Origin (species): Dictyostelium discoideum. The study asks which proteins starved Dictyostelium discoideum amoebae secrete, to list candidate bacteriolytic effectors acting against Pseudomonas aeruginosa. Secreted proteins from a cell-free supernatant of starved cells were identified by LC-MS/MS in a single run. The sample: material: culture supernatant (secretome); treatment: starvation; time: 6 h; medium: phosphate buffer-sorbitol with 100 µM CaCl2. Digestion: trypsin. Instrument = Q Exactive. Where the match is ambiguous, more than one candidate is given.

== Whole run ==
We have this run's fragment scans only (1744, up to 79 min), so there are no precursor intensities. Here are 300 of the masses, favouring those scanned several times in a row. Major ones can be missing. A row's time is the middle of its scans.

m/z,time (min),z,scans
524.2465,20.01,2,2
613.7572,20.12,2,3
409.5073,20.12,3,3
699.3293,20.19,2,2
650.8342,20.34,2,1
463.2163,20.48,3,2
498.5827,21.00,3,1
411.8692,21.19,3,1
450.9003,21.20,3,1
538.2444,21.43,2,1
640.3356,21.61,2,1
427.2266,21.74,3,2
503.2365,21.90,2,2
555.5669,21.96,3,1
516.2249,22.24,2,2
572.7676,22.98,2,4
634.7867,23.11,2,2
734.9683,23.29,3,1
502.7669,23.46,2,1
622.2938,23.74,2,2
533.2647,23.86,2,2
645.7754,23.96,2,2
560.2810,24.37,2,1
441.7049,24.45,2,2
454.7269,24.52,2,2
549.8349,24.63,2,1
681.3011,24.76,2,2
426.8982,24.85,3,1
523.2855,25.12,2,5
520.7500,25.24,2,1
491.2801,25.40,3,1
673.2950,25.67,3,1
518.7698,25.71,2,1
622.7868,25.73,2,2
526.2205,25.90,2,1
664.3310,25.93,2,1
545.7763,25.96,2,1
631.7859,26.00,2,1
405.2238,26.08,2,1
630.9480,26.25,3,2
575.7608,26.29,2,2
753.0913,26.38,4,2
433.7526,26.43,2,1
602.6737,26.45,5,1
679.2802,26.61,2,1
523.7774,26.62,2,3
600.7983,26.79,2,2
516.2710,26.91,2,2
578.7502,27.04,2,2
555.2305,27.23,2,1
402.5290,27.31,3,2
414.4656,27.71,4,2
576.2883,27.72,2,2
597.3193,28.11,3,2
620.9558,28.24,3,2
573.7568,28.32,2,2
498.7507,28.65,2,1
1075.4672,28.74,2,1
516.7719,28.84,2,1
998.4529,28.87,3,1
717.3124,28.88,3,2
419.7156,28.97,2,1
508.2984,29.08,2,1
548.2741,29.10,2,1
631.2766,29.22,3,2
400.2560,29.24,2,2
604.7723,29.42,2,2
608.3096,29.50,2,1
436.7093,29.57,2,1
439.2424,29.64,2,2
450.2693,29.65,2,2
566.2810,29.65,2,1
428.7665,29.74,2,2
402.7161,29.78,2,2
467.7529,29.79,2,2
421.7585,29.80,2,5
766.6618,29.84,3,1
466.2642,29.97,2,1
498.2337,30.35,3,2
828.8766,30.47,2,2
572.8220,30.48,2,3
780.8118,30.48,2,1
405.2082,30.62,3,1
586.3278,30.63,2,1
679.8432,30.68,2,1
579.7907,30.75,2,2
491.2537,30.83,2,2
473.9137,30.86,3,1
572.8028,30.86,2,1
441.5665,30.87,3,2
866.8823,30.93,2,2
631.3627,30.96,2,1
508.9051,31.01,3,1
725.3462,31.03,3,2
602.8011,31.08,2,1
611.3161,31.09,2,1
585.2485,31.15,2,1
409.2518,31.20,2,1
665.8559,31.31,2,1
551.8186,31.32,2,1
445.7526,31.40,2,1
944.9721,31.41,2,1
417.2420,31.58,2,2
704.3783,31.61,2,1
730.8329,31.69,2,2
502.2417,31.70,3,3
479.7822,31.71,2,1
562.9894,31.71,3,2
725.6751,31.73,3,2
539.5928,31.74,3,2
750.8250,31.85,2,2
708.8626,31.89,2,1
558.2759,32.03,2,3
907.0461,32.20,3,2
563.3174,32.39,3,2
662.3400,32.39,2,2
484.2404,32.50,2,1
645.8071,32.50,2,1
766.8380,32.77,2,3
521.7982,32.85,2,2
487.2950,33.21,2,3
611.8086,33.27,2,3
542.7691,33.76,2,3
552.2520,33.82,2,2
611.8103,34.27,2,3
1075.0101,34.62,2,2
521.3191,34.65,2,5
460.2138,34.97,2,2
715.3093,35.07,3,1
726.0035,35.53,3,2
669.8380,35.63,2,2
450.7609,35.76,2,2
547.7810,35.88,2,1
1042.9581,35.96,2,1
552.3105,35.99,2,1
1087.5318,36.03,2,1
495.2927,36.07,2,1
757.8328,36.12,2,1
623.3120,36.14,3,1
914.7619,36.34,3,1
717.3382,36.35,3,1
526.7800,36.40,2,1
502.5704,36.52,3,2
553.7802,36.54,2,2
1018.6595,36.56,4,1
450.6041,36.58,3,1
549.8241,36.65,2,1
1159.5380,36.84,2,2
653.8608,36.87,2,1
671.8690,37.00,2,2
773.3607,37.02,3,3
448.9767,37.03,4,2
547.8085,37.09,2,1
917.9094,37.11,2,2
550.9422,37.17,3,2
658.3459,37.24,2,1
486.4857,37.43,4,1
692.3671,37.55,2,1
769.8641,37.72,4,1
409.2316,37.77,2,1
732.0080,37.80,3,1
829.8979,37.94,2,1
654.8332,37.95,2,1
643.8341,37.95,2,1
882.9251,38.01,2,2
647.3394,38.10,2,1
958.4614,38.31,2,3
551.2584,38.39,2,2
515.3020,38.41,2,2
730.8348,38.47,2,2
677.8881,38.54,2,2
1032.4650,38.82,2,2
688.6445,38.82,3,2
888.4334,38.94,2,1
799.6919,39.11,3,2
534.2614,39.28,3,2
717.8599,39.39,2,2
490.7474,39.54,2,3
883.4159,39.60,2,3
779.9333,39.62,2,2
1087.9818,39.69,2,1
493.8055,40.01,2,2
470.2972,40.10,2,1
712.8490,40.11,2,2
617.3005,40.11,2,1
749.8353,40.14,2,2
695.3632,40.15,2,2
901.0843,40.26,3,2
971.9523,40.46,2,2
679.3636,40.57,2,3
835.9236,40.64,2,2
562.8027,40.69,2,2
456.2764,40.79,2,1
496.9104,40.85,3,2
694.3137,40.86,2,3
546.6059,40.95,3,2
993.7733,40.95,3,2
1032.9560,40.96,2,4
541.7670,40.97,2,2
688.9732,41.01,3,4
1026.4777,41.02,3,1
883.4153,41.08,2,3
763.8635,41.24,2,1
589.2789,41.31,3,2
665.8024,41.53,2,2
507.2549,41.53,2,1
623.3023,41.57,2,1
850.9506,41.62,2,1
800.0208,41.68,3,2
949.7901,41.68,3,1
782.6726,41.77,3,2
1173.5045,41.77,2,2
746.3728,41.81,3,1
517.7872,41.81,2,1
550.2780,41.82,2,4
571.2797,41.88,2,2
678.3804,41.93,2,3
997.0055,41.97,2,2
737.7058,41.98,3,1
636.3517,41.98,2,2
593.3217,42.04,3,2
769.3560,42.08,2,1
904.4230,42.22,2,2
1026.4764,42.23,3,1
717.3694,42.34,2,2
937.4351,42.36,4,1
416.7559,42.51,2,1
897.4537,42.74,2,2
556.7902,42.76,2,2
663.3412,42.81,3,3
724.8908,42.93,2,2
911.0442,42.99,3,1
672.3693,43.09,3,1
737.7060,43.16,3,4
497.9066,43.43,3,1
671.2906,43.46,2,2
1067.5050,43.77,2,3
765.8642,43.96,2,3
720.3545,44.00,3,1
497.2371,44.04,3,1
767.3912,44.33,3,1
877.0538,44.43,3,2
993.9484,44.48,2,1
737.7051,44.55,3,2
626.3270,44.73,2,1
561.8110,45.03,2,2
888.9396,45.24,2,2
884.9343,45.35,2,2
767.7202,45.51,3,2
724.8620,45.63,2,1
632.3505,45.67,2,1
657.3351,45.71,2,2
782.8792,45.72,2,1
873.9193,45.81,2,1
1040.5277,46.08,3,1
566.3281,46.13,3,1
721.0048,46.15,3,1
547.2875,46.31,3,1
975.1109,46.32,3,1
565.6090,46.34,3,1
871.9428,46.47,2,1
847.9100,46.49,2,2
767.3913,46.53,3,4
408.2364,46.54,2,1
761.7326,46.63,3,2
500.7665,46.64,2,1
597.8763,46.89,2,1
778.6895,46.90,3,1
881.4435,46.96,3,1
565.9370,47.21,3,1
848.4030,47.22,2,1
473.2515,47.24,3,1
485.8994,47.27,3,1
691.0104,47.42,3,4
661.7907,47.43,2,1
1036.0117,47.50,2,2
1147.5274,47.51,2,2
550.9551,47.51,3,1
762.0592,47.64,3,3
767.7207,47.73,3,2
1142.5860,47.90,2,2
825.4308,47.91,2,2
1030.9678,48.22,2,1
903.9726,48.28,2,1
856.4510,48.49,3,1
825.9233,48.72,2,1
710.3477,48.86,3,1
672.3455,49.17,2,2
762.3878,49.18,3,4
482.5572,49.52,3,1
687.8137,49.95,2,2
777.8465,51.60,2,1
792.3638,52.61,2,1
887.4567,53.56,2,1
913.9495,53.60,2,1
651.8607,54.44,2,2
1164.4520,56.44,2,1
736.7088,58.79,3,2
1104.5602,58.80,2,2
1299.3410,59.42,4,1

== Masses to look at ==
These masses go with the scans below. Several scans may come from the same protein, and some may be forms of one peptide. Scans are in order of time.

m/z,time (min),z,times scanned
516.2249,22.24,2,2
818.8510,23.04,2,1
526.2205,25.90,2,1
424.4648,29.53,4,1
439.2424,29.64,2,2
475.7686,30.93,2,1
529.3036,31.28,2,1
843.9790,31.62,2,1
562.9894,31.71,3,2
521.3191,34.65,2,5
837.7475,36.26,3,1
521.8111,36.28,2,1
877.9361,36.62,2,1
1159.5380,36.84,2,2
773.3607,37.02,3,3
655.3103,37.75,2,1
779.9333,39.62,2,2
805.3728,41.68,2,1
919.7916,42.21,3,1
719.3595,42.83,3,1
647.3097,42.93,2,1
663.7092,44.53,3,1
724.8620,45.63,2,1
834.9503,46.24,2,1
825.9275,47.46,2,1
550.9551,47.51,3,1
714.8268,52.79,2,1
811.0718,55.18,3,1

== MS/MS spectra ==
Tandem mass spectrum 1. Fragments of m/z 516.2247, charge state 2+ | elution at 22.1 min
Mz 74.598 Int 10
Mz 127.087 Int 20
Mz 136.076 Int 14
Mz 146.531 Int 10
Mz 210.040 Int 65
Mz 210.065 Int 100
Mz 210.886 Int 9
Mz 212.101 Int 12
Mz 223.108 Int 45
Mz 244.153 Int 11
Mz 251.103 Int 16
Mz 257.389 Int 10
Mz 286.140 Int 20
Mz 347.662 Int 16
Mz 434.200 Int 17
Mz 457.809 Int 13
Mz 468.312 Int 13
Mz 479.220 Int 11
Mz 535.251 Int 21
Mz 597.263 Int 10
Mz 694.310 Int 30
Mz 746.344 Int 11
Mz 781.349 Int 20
Proposed sequence: SYSPYGSDR
P(correct): 99%
Competing matches: none in contention
Fragment annotation:
136.08  imm(Y)
223.11  a2
251.10  b2
347.66  y6²⁺
434.20  y4
597.26  y5
694.31  y6
781.35  y7

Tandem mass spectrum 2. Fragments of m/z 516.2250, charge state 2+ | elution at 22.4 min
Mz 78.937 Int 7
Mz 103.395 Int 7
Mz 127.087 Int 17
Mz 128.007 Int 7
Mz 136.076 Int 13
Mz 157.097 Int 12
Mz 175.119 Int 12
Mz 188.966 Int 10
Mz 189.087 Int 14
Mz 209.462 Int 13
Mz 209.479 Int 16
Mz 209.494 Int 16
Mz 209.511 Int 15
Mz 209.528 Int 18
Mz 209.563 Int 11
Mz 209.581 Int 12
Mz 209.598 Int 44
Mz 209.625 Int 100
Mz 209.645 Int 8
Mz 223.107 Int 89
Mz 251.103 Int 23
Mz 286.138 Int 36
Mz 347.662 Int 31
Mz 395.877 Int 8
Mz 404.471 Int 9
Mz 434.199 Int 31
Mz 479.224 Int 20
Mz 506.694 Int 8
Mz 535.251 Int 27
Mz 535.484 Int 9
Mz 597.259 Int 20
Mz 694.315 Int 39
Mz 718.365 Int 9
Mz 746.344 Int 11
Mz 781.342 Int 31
Same precursor as scan 1 and at about the same time. The peaks in common include that scan's b2, y4, y5, y6, y6²⁺ and y7.
Proposed sequence: SYSPYGSDR
P(correct): 99%
Competing matches: none in contention
Fragment annotation:
136.08  imm(Y)
175.12  y1
223.11  a2
251.10  b2
347.66  y6²⁺
434.20  y4
597.26  y5
694.32  y6
781.34  y7

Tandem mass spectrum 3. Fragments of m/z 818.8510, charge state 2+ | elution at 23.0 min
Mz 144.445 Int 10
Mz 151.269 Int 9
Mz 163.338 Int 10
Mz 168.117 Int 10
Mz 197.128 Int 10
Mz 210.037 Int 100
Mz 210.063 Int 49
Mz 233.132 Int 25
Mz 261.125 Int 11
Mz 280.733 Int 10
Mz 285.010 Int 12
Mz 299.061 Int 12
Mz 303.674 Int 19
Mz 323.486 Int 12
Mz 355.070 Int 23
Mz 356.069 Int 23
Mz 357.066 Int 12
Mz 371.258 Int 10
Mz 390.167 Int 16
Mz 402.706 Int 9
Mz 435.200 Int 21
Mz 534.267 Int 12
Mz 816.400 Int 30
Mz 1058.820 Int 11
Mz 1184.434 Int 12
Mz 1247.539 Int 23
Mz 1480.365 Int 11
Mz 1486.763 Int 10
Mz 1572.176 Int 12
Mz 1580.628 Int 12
Proposed sequence: none found

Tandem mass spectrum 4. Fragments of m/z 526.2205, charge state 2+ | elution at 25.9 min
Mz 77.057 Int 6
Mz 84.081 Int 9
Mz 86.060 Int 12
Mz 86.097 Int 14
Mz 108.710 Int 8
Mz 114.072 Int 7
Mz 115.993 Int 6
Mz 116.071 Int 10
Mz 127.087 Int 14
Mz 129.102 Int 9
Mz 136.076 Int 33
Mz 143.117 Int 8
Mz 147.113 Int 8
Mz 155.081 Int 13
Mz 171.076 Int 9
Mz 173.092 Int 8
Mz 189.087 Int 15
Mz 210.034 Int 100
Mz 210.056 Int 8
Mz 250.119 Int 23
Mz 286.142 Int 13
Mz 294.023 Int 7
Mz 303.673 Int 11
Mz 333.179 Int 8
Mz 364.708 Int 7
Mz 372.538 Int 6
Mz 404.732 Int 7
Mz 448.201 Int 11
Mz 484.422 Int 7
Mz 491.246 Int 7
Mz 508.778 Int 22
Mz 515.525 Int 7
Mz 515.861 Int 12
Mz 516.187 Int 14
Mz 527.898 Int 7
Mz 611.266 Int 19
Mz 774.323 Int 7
Proposed sequence: NYYYDADK
P(correct): 99%
Competing matches: none in contention
Fragment annotation:
84.08  imm(K-NH3)
129.10  y1-H2O
136.08  imm(Y)
147.11  y1
250.12  a2
333.18  y3
448.20  y4
611.27  y5
774.32  y6

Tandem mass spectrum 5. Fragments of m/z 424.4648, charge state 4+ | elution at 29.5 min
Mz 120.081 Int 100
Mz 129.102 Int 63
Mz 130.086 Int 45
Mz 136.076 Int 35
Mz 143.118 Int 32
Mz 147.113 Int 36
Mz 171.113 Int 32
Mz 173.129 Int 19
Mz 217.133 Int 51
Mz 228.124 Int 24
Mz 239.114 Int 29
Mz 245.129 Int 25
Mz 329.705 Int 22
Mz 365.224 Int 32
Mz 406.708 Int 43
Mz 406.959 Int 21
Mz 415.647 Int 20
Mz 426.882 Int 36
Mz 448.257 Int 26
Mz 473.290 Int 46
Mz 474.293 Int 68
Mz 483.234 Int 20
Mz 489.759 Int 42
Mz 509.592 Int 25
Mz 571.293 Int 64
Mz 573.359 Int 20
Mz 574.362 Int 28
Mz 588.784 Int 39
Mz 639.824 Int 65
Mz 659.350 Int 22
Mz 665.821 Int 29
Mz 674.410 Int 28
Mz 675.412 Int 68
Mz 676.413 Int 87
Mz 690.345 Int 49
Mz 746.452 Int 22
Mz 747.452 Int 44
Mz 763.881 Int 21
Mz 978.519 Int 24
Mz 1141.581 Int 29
Proposed sequence: APFTHYYRPNPGFK
P(correct): 99%
Competing matches: none in contention
Fragment annotation:
120.08  imm(F)
129.10  y1-H2O
130.09  y1-NH3
136.08  imm(Y)
147.11  y1
217.13  PF-CO internal
239.11  TH internal
245.13  PF internal
406.71  y13⁴⁺
406.96  y13⁴⁺ 13C
426.88  y10³⁺
448.26  y4
483.23  YYR internal
489.76  y8²⁺
509.59  y12³⁺
571.29  y9²⁺
639.82  y10²⁺
659.35  y6
690.35  y11²⁺
763.88  y12²⁺
978.52  y8
1141.58  y9

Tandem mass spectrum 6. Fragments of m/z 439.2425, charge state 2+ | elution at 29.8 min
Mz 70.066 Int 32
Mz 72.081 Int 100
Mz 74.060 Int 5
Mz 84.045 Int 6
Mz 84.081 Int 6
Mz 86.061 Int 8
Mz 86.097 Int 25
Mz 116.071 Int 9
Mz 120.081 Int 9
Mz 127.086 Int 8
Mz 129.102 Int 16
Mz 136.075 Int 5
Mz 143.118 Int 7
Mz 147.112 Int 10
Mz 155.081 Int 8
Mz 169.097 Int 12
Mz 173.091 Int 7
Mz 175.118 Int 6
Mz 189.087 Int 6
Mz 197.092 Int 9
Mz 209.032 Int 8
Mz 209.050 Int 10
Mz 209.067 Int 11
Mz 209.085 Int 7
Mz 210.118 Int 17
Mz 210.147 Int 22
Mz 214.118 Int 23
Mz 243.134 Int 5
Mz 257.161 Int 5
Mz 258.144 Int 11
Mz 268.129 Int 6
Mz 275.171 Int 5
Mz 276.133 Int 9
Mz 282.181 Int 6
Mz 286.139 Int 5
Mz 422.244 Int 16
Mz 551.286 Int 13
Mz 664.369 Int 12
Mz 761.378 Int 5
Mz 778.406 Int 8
Proposed sequence: VNIEFQK
P(correct): 95%
Competing matches: none in contention
Fragment annotation:
72.08  imm(V)
84.05  imm(E-H2O)
84.08  imm(K-NH3)
86.10  imm(L/I)
120.08  imm(F)
129.10  y1-H2O
147.11  y1
197.09  b2-NH3
214.12  b2
243.13  IE internal
257.16  y2-H2O
258.14  y2-NH3
275.17  y2
276.13  FQ internal
422.24  y3
551.29  y4
664.37  y5
761.38  y6-NH3
778.41  y6

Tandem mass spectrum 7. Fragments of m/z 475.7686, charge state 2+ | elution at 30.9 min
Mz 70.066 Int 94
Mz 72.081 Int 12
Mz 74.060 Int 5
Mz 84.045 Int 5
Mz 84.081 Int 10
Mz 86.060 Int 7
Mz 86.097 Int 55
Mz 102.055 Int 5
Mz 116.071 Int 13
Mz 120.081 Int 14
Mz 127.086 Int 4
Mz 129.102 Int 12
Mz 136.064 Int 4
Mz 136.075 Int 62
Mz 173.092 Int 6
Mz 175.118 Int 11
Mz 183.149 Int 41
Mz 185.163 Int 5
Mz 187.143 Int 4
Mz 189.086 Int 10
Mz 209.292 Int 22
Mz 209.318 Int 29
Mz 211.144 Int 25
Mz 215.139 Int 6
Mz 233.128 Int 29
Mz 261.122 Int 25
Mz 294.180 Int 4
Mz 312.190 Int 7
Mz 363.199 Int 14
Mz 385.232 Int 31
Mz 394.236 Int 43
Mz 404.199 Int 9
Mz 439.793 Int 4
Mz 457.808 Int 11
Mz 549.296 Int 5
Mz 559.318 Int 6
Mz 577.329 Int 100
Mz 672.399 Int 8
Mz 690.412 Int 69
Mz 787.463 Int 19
Proposed sequence: YPLTITSR
P(correct): 90%
Competing matches: none in contention
Fragment annotation:
70.07  imm(P)
74.06  imm(T)
86.10  imm(L/I)
136.08  imm(Y)
175.12  y1
183.15  PL-CO internal
187.14  LT-CO internal
189.09  TS internal
211.14  PL internal
215.14  LT internal
233.13  a2
261.12  b2
294.18  PLT-H2O internal
312.19  PLT internal
363.20  y3
385.23  y7-H2O²⁺
394.24  y7²⁺
559.32  y5-H2O
577.33  y5
672.40  y6-H2O
690.41  y6
787.46  y7

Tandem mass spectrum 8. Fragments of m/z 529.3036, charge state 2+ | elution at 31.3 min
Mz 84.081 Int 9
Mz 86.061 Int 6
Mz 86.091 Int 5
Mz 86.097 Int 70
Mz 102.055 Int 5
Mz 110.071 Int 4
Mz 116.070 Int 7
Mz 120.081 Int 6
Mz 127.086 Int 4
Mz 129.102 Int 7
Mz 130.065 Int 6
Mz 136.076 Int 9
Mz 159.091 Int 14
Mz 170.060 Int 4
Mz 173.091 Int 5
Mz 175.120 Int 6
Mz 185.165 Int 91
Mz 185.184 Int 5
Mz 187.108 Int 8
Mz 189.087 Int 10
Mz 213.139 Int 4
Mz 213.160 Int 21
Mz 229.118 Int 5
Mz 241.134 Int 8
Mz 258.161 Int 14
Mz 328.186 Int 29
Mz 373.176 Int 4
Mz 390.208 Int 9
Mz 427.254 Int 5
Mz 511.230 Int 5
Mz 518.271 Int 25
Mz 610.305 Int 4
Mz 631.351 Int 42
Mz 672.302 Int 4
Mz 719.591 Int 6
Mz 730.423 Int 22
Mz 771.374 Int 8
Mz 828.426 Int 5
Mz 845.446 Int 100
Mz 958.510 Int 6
Proposed sequence: VIDVLQNTR
P(correct): 99%
Competing matches: none in contention
Fragment annotation:
86.10  imm(L/I)
175.12  y1
185.17  a2
213.16  b2
229.12  ID internal
328.19  b3
390.21  y3
427.25  b4
518.27  y4
631.35  y5
730.42  y6
828.43  y7-NH3
845.45  y7

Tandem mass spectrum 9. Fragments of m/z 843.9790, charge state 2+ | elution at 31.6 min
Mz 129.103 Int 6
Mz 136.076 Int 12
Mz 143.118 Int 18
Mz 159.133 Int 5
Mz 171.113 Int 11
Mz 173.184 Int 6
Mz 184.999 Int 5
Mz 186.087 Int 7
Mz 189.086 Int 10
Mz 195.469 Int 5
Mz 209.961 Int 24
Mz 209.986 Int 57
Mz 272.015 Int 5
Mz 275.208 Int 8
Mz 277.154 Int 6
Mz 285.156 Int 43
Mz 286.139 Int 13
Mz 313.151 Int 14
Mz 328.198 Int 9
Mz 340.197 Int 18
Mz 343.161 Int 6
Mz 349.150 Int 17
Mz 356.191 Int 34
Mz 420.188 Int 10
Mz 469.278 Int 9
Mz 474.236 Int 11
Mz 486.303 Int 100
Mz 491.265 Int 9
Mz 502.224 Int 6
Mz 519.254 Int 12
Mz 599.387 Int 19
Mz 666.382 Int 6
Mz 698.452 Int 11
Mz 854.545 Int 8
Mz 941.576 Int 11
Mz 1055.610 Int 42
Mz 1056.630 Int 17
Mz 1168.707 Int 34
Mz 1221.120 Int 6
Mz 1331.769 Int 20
Proposed sequence: AVNAYLNSGVVLPNKK
P(correct): 99%
Competing matches: none in contention
Fragment annotation:
129.10  y1-H2O
136.08  imm(Y)
143.12  a2
171.11  b2
186.09  NA internal
275.21  y2
277.15  YL internal
285.16  b3
328.20  a4
340.20  PNK internal
349.15  NAY internal
356.19  b4
469.28  y4-NH3
486.30  y4
502.22  b5-NH3
519.25  b5
599.39  y5
666.38  y12²⁺
698.45  y6
854.55  y8
941.58  y9
1055.61  y10
1168.71  y11
1331.77  y12

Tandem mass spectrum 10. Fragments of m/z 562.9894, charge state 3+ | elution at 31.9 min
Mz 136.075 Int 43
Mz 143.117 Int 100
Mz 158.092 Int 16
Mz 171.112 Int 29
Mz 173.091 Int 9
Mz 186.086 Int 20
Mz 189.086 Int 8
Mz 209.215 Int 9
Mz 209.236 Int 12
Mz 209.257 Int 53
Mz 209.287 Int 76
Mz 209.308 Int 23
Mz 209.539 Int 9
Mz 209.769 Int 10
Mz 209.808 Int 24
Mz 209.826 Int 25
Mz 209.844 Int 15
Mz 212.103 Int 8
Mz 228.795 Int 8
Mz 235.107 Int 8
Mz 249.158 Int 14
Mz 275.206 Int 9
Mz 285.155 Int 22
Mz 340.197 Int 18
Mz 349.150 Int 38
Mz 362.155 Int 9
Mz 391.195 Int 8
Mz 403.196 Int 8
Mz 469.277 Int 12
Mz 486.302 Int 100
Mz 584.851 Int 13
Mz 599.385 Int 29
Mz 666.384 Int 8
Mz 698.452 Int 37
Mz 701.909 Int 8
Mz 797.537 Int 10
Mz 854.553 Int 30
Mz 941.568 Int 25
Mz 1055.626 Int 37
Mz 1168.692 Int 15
Same neutral mass as scan 9, at another charge and at about the same time. The peaks in common include scan 9's y4, y5, y6, y8, y9, y10, y11 and y12²⁺.
Proposed sequence: AVNAYLNSGVVLPNKK
P(correct): 99%
Competing matches: none in contention
Fragment annotation:
136.08  imm(Y)
143.12  a2
158.09  NA-CO internal
171.11  b2
186.09  NA internal
212.10  PN internal
235.11  AY internal
275.21  y2
285.16  b3
340.20  PNK internal
349.15  NAY internal
391.20  YLN internal
469.28  y4-NH3
486.30  y4
584.85  y11²⁺
599.39  y5
666.38  y12²⁺
698.45  y6
701.91  y13²⁺
797.54  y7
854.55  y8
941.57  y9
1055.63  y10
1168.69  y11

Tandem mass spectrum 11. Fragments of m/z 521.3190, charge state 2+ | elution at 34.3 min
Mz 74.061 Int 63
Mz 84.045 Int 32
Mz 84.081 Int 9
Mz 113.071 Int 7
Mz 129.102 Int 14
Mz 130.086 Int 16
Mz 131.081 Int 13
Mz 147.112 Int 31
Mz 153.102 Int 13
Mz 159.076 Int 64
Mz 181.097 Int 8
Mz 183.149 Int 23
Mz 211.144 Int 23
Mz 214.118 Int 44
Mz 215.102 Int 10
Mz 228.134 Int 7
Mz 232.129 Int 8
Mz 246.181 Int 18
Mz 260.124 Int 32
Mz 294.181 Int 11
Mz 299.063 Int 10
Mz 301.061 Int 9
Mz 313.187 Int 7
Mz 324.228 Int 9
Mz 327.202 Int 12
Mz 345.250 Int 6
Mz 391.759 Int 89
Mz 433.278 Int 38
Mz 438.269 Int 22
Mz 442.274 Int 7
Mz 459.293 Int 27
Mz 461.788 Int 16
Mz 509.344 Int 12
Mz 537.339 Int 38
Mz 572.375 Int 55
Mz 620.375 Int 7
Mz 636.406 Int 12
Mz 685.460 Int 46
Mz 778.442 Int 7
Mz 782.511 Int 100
Proposed sequence: TGTPLINVVK
P(correct): 99%
Competing matches: none in contention
Fragment annotation:
74.06  a1
84.08  imm(K-NH3)
129.10  y1-H2O
130.09  y1-NH3
131.08  a2
147.11  y1
159.08  b2
183.15  PL-CO internal
211.14  PL internal
214.12  NV internal
228.13  IN internal
232.13  a3
246.18  y2
260.12  b3
313.19  NVV internal
324.23  PLI internal
327.20  INV internal
345.25  y3
391.76  y7²⁺
433.28  y8-H2O²⁺
438.27  PLIN internal
459.29  y4
461.79  y9-H2O²⁺
537.34  PLINV internal
572.38  y5
636.41  PLINVV internal
685.46  y6
778.44  b8-H2O
782.51  y7

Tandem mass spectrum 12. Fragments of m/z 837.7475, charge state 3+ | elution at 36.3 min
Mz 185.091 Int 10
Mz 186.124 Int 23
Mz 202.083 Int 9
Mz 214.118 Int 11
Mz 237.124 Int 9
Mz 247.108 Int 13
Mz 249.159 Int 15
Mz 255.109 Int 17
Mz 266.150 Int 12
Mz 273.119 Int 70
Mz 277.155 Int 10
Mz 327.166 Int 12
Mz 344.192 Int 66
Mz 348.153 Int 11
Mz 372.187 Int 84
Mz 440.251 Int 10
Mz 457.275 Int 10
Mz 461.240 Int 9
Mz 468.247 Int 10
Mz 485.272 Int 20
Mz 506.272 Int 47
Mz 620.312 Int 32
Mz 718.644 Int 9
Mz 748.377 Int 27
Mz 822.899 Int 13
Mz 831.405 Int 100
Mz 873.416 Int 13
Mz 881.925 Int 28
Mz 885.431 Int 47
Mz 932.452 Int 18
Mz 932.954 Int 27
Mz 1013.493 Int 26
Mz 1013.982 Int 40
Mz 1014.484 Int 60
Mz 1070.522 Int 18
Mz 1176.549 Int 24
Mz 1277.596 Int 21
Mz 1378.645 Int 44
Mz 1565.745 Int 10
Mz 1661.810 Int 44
Proposed sequence: ASNVIYTTPSVTTYQHQNPSFR
P(correct): 99%
Competing matches: none in contention
Fragment annotation:
185.09  PS internal
186.12  NV-CO internal
202.08  SN internal
214.12  NV internal
249.16  IY-CO internal
255.11  b3-H2O
273.12  b3
277.16  IY internal
344.19  a4
372.19  b4
457.28  a5
468.25  b5-NH3
485.27  b5
506.27  y4
620.31  y5
748.38  y6
822.90  y14-NH3²⁺
831.41  y14²⁺
873.42  b16-H2O²⁺
881.93  y15²⁺
885.43  y7
932.45  y16²⁺
932.95  y16²⁺ 13C
1013.49  y8
1013.98  y17²⁺
1014.48  y17²⁺ 13C
1070.52  y18²⁺
1176.55  y9
1277.60  y10
1378.65  y11
1661.81  y14

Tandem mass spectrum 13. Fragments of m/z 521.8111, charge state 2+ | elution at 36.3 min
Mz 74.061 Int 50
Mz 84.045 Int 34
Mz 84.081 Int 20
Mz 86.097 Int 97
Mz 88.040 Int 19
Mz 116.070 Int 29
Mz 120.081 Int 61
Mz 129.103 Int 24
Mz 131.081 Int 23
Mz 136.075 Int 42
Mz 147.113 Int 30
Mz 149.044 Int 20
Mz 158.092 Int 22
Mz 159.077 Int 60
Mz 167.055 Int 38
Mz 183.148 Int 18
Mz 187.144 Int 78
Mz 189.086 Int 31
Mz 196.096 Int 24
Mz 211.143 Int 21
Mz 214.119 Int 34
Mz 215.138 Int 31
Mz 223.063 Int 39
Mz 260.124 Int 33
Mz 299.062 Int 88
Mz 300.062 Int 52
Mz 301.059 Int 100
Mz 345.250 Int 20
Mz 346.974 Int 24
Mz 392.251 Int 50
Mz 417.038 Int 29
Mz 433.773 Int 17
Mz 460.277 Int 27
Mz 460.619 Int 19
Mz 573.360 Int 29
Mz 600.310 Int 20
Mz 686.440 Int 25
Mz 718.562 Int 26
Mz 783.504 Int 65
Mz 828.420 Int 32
Compared with scan 11, this peptide measures about 0.98 Da heavier. The peaks in common include scan 11's b2, b3, y1 and y3. Shifted by that mass, divided by the ion's charge: scan 11's y4 to 460.28, y5 to 573.36, y6 to 686.44, y7 to 783.50, y7²⁺ to 392.25.
Proposed sequence: TGTPLIN[+0.9840]VVK
P(correct): 99%
Competing matches: none in contention
Fragment annotation:
74.06  a1
84.08  imm(K-NH3)
86.10  imm(L/I)
129.10  y1-H2O
131.08  a2
147.11  y1
159.08  b2
260.12  b3
345.25  y3
392.25  y7²⁺
433.77  y8-H2O²⁺
460.28  y4
573.36  y5
686.44  y6
783.50  y7

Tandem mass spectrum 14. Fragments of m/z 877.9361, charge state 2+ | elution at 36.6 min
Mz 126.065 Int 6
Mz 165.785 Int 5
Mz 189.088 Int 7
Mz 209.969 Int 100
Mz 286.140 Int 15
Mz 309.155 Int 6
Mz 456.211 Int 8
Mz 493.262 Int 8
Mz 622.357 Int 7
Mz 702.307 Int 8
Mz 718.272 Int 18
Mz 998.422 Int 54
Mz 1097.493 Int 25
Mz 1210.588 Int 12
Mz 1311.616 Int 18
Proposed sequence: GSVSLTLVSTDSDSTSAK
P(correct): 90%
Competing matches: none in contention
Fragment annotation:
493.26  y5
998.42  y10
1097.49  y11
1210.59  y12
1311.62  y13

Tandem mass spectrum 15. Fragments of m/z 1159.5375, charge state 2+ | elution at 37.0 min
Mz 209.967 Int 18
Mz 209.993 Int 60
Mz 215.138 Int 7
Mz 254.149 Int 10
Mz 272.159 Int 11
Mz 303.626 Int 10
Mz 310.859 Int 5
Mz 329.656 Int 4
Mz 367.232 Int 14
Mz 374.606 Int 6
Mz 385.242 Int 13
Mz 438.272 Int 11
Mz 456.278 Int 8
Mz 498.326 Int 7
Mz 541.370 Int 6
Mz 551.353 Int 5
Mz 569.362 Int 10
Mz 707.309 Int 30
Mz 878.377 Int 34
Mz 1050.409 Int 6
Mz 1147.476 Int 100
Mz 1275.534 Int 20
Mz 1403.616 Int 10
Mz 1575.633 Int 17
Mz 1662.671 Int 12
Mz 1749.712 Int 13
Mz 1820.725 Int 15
Proposed sequence: GITLLASSGDQGAPGDGNPSC[+57.0215]TSR
P(correct): 99%
Competing matches: none in contention
Fragment annotation:
215.14  IT internal
254.15  b3-H2O
272.16  b3
367.23  b4-H2O
385.24  b4
498.33  b5
541.37  a6
551.35  b6-H2O
569.36  b6
707.31  y6
878.38  y8
1050.41  y10
1147.48  y11
1275.53  y13
1575.63  y16
1662.67  y17
1749.71  y18
1820.73  y19

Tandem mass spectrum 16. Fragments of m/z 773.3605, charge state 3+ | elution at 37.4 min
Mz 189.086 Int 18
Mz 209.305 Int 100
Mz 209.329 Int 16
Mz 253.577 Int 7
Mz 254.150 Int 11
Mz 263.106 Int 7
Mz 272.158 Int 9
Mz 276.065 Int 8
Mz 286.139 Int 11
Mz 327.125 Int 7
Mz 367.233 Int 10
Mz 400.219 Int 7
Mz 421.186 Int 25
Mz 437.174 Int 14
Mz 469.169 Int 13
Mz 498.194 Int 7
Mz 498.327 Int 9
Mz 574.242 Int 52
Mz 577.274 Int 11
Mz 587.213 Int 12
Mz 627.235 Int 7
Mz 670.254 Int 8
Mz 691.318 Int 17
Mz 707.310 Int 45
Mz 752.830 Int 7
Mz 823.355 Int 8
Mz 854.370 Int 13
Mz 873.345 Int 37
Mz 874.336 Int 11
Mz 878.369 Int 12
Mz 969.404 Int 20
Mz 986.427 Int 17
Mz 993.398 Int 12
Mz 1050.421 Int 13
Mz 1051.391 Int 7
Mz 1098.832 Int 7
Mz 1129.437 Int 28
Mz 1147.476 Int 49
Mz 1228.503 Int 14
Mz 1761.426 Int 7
Same neutral mass as scan 15, at another charge and at about the same time. Shared peaks include that scan's b3, b5, y6, y8, y10 and y11.
Proposed sequence: GITLLASSGDQGAPGDGNPSC[+57.0215]TSR
P(correct): 90%
Competing matches: none in contention
Fragment annotation:
254.15  b3-H2O
272.16  b3
367.23  b4-H2O
498.33  b5
574.24  y11²⁺
707.31  y6
878.37  y8
993.40  y9
1050.42  y10
1147.48  y11

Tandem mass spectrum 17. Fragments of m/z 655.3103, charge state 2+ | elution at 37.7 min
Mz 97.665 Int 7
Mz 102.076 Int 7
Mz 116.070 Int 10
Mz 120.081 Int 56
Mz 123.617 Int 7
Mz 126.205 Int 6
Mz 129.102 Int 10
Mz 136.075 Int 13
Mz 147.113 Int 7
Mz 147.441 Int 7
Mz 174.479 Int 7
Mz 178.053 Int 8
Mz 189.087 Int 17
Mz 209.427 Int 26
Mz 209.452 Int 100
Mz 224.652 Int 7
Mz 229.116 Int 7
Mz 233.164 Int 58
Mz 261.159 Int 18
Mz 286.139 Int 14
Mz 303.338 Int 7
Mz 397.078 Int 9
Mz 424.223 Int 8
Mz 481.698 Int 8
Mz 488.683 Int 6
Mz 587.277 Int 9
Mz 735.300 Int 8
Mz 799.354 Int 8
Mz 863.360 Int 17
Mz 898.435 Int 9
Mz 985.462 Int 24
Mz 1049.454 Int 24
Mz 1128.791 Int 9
Proposed sequence: IFSVEM[+15.9949]YNYK
P(correct): 99%
Competing matches: none in contention
Fragment annotation:
120.08  imm(F)
129.10  y1-H2O
136.08  imm(Y)
147.11  y1
233.16  a2
261.16  b2
424.22  y3
587.28  y4
863.36  y6
985.46  y8-CH4SO
1049.45  y8

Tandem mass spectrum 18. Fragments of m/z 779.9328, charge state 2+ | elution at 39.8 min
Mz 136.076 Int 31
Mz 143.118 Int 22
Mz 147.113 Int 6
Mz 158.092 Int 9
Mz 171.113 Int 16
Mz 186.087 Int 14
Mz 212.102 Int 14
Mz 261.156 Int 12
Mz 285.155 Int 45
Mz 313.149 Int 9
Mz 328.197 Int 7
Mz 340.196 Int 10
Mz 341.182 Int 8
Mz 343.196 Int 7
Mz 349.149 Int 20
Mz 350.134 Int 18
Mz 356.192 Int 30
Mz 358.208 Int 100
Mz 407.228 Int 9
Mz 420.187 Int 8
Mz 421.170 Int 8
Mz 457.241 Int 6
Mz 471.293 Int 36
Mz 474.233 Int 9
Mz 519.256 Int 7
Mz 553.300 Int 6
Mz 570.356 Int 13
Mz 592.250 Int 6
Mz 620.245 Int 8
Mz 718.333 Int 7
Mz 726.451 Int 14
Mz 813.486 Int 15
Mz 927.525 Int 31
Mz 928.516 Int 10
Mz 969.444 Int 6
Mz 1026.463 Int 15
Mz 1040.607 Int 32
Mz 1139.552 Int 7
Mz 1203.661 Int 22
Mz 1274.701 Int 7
Relative to scan 9, this peptide measures about 128.09 Da lighter. Shared peaks include scan 9's b2, b3, b4 and b5. Shifted by that mass: that scan's y2 to 147.11 (y1 here), y4 to 358.21 (y3 here), y5 to 471.29 (y4 here), y6 to 570.36 (y5 here), y8 to 726.45 (y7 here).
Proposed sequence: AVNAYLNSGVVLPNK
P(correct): 99%
Competing matches: none in contention
Fragment annotation:
136.08  imm(Y)
143.12  a2
147.11  y1
158.09  NA-CO internal
171.11  b2
186.09  NA internal
212.10  PN internal
261.16  y2
285.16  b3
328.20  a4
340.20  y3-H2O
341.18  y3-NH3
343.20  SGVV internal
349.15  NAY internal
356.19  b4
358.21  y3
471.29  y4
519.26  b5
570.36  y5
726.45  y7
813.49  y8
927.53  y9
1040.61  y10
1203.66  y11
1274.70  y12

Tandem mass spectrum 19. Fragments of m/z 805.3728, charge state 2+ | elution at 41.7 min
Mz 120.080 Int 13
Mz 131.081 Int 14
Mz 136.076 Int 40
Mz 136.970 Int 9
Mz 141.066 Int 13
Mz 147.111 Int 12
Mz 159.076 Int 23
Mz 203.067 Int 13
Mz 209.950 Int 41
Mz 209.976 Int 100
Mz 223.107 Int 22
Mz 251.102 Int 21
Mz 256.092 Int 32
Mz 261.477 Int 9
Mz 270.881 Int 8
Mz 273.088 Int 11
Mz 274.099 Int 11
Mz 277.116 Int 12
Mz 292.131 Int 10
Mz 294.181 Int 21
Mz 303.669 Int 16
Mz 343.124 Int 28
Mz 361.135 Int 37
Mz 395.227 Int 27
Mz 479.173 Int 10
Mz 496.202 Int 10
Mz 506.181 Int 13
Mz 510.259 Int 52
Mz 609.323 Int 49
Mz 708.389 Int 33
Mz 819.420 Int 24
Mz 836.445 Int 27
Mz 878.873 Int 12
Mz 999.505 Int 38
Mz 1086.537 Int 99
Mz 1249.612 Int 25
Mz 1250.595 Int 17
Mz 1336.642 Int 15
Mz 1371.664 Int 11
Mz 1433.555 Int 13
Proposed sequence: GTDSYSYQVVDTFK
P(correct): 99%
Competing matches: none in contention
Fragment annotation:
120.08  imm(F)
131.08  a2
136.08  imm(Y)
141.07  b2-H2O
147.11  y1
159.08  b2
203.07  DS internal
223.11  SY-CO internal
251.10  SY internal
256.09  b3-H2O
274.10  b3
294.18  y2
343.12  b4-H2O
361.14  b4
395.23  y3
506.18  b5-H2O
510.26  y4
609.32  y5
708.39  y6
819.42  y7-NH3
836.45  y7
999.51  y8
1086.54  y9
1249.61  y10
1336.64  y11

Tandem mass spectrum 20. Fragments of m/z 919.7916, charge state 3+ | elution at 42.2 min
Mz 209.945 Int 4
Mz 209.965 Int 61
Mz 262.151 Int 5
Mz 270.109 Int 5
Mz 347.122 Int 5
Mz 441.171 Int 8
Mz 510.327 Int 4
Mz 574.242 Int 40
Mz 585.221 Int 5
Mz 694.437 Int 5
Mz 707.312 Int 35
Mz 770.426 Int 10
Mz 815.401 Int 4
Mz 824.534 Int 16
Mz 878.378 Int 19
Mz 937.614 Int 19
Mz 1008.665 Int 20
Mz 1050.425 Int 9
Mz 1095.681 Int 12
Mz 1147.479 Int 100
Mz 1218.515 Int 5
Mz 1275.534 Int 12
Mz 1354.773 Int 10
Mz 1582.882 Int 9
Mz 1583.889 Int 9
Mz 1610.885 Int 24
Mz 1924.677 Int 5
Relative to scan 15, this peptide measures about 439.29 Da heavier. Shared peaks include scan 15's y6, y8, y10, y11 and y13. Shifted by that mass: scan 15's b4 to 824.53 (b8 here), b5 to 937.61 (b9 here).
Proposed sequence: IGLRGITLLASSGDQGAPGDGNPSC[+57.0215]TSR
P(correct): 90%
Competing matches: none in contention
Fragment annotation:
262.15  y2
270.11  PGD internal
441.17  PGDGN internal
574.24  y11²⁺
707.31  y6
770.43  b16²⁺
824.53  b8
878.38  y8
937.61  b9
1050.43  y10
1095.68  b11
1147.48  y11
1218.52  y12
1275.53  y13
1354.77  b14
1582.88  a17
1583.89  a17 13C
1610.89  b17

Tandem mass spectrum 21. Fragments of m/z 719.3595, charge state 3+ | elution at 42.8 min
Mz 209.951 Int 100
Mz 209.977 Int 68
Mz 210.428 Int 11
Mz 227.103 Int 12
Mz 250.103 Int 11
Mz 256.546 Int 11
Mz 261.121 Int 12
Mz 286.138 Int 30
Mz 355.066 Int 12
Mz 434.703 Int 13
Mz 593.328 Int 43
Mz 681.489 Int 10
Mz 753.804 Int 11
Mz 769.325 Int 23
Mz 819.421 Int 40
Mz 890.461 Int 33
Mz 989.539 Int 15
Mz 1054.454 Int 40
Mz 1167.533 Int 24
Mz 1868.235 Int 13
Proposed sequence: HWTSEQVADLVAPEPYVSK
P(correct): 90%
Competing matches: none in contention
Fragment annotation:
227.10  PE internal
261.12  PY internal
286.14  VAD internal
434.70  b7²⁺
593.33  y5
769.33  b6
819.42  y7
890.46  y8
989.54  y9
1054.45  b9
1167.53  b10

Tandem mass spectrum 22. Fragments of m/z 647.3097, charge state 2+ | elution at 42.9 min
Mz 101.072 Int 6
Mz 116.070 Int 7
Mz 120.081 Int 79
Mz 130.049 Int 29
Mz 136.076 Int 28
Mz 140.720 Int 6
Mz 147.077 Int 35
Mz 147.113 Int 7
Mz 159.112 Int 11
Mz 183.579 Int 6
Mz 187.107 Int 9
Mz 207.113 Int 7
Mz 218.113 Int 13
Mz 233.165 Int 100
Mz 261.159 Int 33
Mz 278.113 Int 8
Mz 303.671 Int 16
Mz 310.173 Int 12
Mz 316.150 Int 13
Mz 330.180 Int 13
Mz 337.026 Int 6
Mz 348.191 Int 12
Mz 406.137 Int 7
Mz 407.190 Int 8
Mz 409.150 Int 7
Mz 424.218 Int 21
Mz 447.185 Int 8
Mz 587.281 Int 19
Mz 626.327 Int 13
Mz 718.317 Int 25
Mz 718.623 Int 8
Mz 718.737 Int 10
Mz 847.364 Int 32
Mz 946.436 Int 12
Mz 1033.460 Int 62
Relative to scan 17, this peptide measures about 16.00 Da lighter. The peaks in common include scan 17's b2, y1, y3 and y4. Shifted by that mass: scan 17's y6 to 847.36, y8 to 1033.46.
Proposed sequence: IFSVEMYNYK
P(correct): 99%
Competing matches: none in contention
Fragment annotation:
120.08  imm(F)
136.08  imm(Y)
147.11  y1
159.11  SV-CO internal
187.11  SV internal
233.17  a2
261.16  b2
278.11  YN internal
310.17  y2
316.15  SVE internal
330.18  b3-H2O
348.19  b3
407.19  y3-NH3
409.15  MYN internal
424.22  y3
587.28  y4
718.32  y5
847.36  y6
946.44  y7
1033.46  y8

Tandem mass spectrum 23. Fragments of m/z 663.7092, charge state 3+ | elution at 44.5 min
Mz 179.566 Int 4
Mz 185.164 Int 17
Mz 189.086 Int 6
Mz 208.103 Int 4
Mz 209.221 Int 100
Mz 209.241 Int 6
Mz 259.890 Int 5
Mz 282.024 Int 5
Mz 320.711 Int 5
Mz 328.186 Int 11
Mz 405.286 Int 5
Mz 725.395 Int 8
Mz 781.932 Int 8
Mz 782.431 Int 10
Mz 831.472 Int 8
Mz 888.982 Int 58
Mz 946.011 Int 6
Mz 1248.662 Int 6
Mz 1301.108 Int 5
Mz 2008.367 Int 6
Proposed sequence: VIDVLQNTRYPLTITSR
P(correct): 90%
Competing matches: none in contention
Fragment annotation:
185.16  a2
189.09  TS internal
328.19  b3
725.40  y12²⁺
781.93  y13²⁺
782.43  b7
831.47  y14²⁺
888.98  y15²⁺

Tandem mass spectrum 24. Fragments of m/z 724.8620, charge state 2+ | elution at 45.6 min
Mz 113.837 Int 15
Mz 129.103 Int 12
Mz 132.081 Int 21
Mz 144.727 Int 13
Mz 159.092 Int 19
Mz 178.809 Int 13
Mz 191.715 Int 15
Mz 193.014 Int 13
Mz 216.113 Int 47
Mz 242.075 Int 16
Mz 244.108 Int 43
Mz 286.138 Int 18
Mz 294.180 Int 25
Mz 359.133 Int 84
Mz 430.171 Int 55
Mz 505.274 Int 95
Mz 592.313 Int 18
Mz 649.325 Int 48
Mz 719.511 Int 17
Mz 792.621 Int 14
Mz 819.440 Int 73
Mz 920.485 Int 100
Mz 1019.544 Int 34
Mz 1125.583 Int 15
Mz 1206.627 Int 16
Proposed sequence: GWDAVTGLGSPNFK
P(correct): 99%
Competing matches: none in contention
Fragment annotation:
129.10  y1-H2O
159.09  imm(W)
216.11  a2
244.11  b2
286.14  DAV internal
294.18  y2
359.13  b3
430.17  b4
505.27  y4
592.31  y5
649.33  y6
819.44  y8
920.49  y9
1019.54  y10

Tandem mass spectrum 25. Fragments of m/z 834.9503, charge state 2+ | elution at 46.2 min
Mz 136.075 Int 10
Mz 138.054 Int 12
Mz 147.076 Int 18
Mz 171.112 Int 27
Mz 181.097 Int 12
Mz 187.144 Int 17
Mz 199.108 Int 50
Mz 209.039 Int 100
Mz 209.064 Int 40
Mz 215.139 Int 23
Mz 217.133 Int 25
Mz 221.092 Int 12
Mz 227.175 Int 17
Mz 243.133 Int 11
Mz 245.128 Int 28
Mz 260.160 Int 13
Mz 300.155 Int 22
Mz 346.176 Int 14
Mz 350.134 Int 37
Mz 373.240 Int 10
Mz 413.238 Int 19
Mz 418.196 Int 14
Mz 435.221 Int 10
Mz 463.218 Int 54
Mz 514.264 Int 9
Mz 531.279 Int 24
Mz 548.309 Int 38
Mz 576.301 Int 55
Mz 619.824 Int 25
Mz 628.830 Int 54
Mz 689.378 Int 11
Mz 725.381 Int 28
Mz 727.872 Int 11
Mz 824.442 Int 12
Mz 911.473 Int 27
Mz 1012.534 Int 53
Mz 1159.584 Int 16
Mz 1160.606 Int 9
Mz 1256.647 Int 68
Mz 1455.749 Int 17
Proposed sequence: ITPTPFTSVSSSFAVK
P(correct): 90%
Competing matches: none in contention
Fragment annotation:
187.14  a2
215.14  b2
300.16  TPT internal
346.18  TPF internal
413.24  b4
435.22  FTSV internal
619.82  y12-H2O²⁺
628.83  y12²⁺
725.38  y7
727.87  y14²⁺
824.44  y8
911.47  y9
1012.53  y10
1159.58  y11
1256.65  y12

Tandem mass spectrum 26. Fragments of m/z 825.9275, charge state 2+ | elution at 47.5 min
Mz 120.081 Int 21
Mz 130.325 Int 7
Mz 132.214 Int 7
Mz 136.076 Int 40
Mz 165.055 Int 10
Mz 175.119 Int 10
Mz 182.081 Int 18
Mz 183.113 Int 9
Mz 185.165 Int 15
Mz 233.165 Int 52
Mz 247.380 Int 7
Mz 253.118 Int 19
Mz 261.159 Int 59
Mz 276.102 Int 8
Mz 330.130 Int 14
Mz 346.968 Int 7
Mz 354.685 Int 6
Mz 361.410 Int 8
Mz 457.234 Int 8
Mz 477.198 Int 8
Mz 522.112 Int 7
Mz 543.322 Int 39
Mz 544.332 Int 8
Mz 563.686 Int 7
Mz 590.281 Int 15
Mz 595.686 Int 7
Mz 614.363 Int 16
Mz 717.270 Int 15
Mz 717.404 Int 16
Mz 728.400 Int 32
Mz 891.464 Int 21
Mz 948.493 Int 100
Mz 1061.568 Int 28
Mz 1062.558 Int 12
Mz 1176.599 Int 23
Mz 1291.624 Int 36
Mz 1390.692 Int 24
Proposed sequence: LFVDDLGYNAPSAIR
P(correct): 99%
Competing matches: none in contention
Fragment annotation:
120.08  imm(F)
136.08  imm(Y)
175.12  y1
233.17  a2
261.16  b2
330.13  VDD internal
477.20  FVDD internal
543.32  y5
590.28  b5
614.36  y6
728.40  y7
891.46  y8
948.49  y9
1061.57  y10
1176.60  y11
1291.62  y12
1390.69  y13

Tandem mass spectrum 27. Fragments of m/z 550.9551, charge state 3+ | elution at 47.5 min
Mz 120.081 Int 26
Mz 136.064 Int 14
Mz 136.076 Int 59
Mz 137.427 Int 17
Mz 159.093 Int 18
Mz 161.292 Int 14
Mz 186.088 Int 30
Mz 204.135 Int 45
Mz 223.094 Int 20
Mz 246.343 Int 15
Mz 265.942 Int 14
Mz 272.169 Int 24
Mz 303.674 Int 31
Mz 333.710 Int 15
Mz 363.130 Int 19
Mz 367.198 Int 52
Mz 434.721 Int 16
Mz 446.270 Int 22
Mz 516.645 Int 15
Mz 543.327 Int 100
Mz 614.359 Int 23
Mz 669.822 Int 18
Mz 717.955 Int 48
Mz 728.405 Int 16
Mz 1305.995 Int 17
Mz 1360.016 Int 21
The same neutral mass as scan 26, at another charge and at about the same time. The peaks in common include that scan's y5, y6 and y7.
Proposed sequence: LFVDDLGYNAPSAIR
P(correct): 90%
Competing matches: none in contention
Fragment annotation:
120.08  imm(F)
136.08  imm(Y)
272.17  y5²⁺
446.27  y4
543.33  y5
614.36  y6
728.41  y7

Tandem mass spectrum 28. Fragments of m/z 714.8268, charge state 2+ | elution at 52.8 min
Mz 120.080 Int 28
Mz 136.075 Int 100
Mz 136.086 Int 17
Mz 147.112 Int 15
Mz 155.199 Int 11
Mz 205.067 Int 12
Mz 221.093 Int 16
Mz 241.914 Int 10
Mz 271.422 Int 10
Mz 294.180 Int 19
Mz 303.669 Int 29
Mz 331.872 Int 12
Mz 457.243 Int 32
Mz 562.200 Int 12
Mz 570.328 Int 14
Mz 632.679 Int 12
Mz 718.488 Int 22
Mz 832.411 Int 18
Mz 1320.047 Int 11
Proposed sequence: YGNDFDFIYFK
P(correct): 99%
Competing matches: none in contention
Fragment annotation:
120.08  imm(F)
136.08  imm(Y)
147.11  y1
221.09  b2
294.18  y2
457.24  y3
570.33  y4

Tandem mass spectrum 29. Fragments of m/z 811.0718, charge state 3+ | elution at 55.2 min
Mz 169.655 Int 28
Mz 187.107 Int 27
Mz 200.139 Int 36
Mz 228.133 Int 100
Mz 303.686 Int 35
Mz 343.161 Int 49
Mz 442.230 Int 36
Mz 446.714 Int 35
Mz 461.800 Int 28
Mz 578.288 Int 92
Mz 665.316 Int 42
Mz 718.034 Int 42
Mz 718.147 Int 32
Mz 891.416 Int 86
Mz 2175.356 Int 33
Proposed sequence: NLDVLENTLLDVSNPESPNYGK
P(correct): 90%
Competing matches: none in contention
Fragment annotation:
187.11  y2-NH3
200.14  a2
228.13  b2
343.16  b3
442.23  b4
578.29  y5
665.32  y6
891.42  y8

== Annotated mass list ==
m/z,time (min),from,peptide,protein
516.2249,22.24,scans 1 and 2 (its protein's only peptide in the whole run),SYSPYGSDR,peptidylprolyl isomerase (Q86IX8) (rests on one peptide)
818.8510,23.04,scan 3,unlabelled,-
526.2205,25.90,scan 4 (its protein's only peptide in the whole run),NYYYDADK,Transmembrane protein (Q86IW0) (rests on one peptide)
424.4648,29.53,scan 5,APFTHYYRPNPGFK,sibE (or a close relative)
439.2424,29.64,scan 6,VNIEFQK,Peptidase S53 domain-containing protein (Q54G77)
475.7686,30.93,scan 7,YPLTITSR,sibE
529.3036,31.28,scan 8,VIDVLQNTR,sibE (or a close relative)
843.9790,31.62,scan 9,AVNAYLNSGVVLPNKK,Peptidase S53 domain-containing protein (Q54G77)
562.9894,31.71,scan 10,AVNAYLNSGVVLPNKK,Peptidase S53 domain-containing protein (Q54G77)
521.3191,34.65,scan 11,TGTPLINVVK,Peptidase S53 domain-containing protein (Q54G77)
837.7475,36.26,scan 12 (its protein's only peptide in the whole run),ASNVIYTTPSVTTYQHQNPSFR,sgmB (rests on one peptide)
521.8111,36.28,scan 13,TGTPLIN[+0.9840]VVK,Peptidase S53 domain-containing protein (Q54G77)
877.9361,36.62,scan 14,GSVSLTLVSTDSDSTSAK,sibE
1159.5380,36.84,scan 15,GITLLASSGDQGAPGDGNPSC[+57.0215]TSR,Peptidase S53 domain-containing protein (Q54G77)
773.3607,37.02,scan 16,GITLLASSGDQGAPGDGNPSC[+57.0215]TSR,Peptidase S53 domain-containing protein (Q54G77)
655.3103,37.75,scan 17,IFSVEM[+15.9949]YNYK,Peptidase S53 domain-containing protein (Q54G77)
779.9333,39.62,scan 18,AVNAYLNSGVVLPNK,Peptidase S53 domain-containing protein (Q54G77)
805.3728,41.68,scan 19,GTDSYSYQVVDTFK,sibE
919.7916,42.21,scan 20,IGLRGITLLASSGDQGAPGDGNPSC[+57.0215]TSR,Peptidase S53 domain-containing protein (Q54G77)
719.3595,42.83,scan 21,HWTSEQVADLVAPEPYVSK,Peptidase S53 domain-containing protein (Q54G77)
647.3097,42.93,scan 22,IFSVEMYNYK,Peptidase S53 domain-containing protein (Q54G77)
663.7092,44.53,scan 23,VIDVLQNTRYPLTITSR,sibE
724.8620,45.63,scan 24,GWDAVTGLGSPNFK,Peptidase S53 domain-containing protein (Q54G77)
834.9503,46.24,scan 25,ITPTPFTSVSSSFAVK,sibE
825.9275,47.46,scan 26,LFVDDLGYNAPSAIR,sibE (or a close relative)
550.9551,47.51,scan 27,LFVDDLGYNAPSAIR,sibE (or a close relative)
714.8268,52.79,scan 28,YGNDFDFIYFK,sibE
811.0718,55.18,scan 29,NLDVLENTLLDVSNPESPNYGK,Peptidase S53 domain-containing protein (Q54G77)

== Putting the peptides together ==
- Scans 5, 7, 8, 14, 19, 23, 25, 26, 27 and 28: 9 peptides of Integrin beta-like protein E (sibE, Q54JA3). These scans cover residues 1001-1018, 1187-1214, 1307-1322, 1479-1495, 1556-1566 and 1832-1846 of its 1946 residues. 3 of the peptides could also come from a close relative.
- Scans 6, 9, 10, 11, 13, 15, 16, 17, 18, 20, 21, 22, 24 and 29: 10 peptides of Peptidase S53 domain-containing protein (DDB_G0290333, Q54G77). These scans cover residues 48-88, 121-130, 245-254, 342-376, 458-473 and 575-588 of its 598 residues.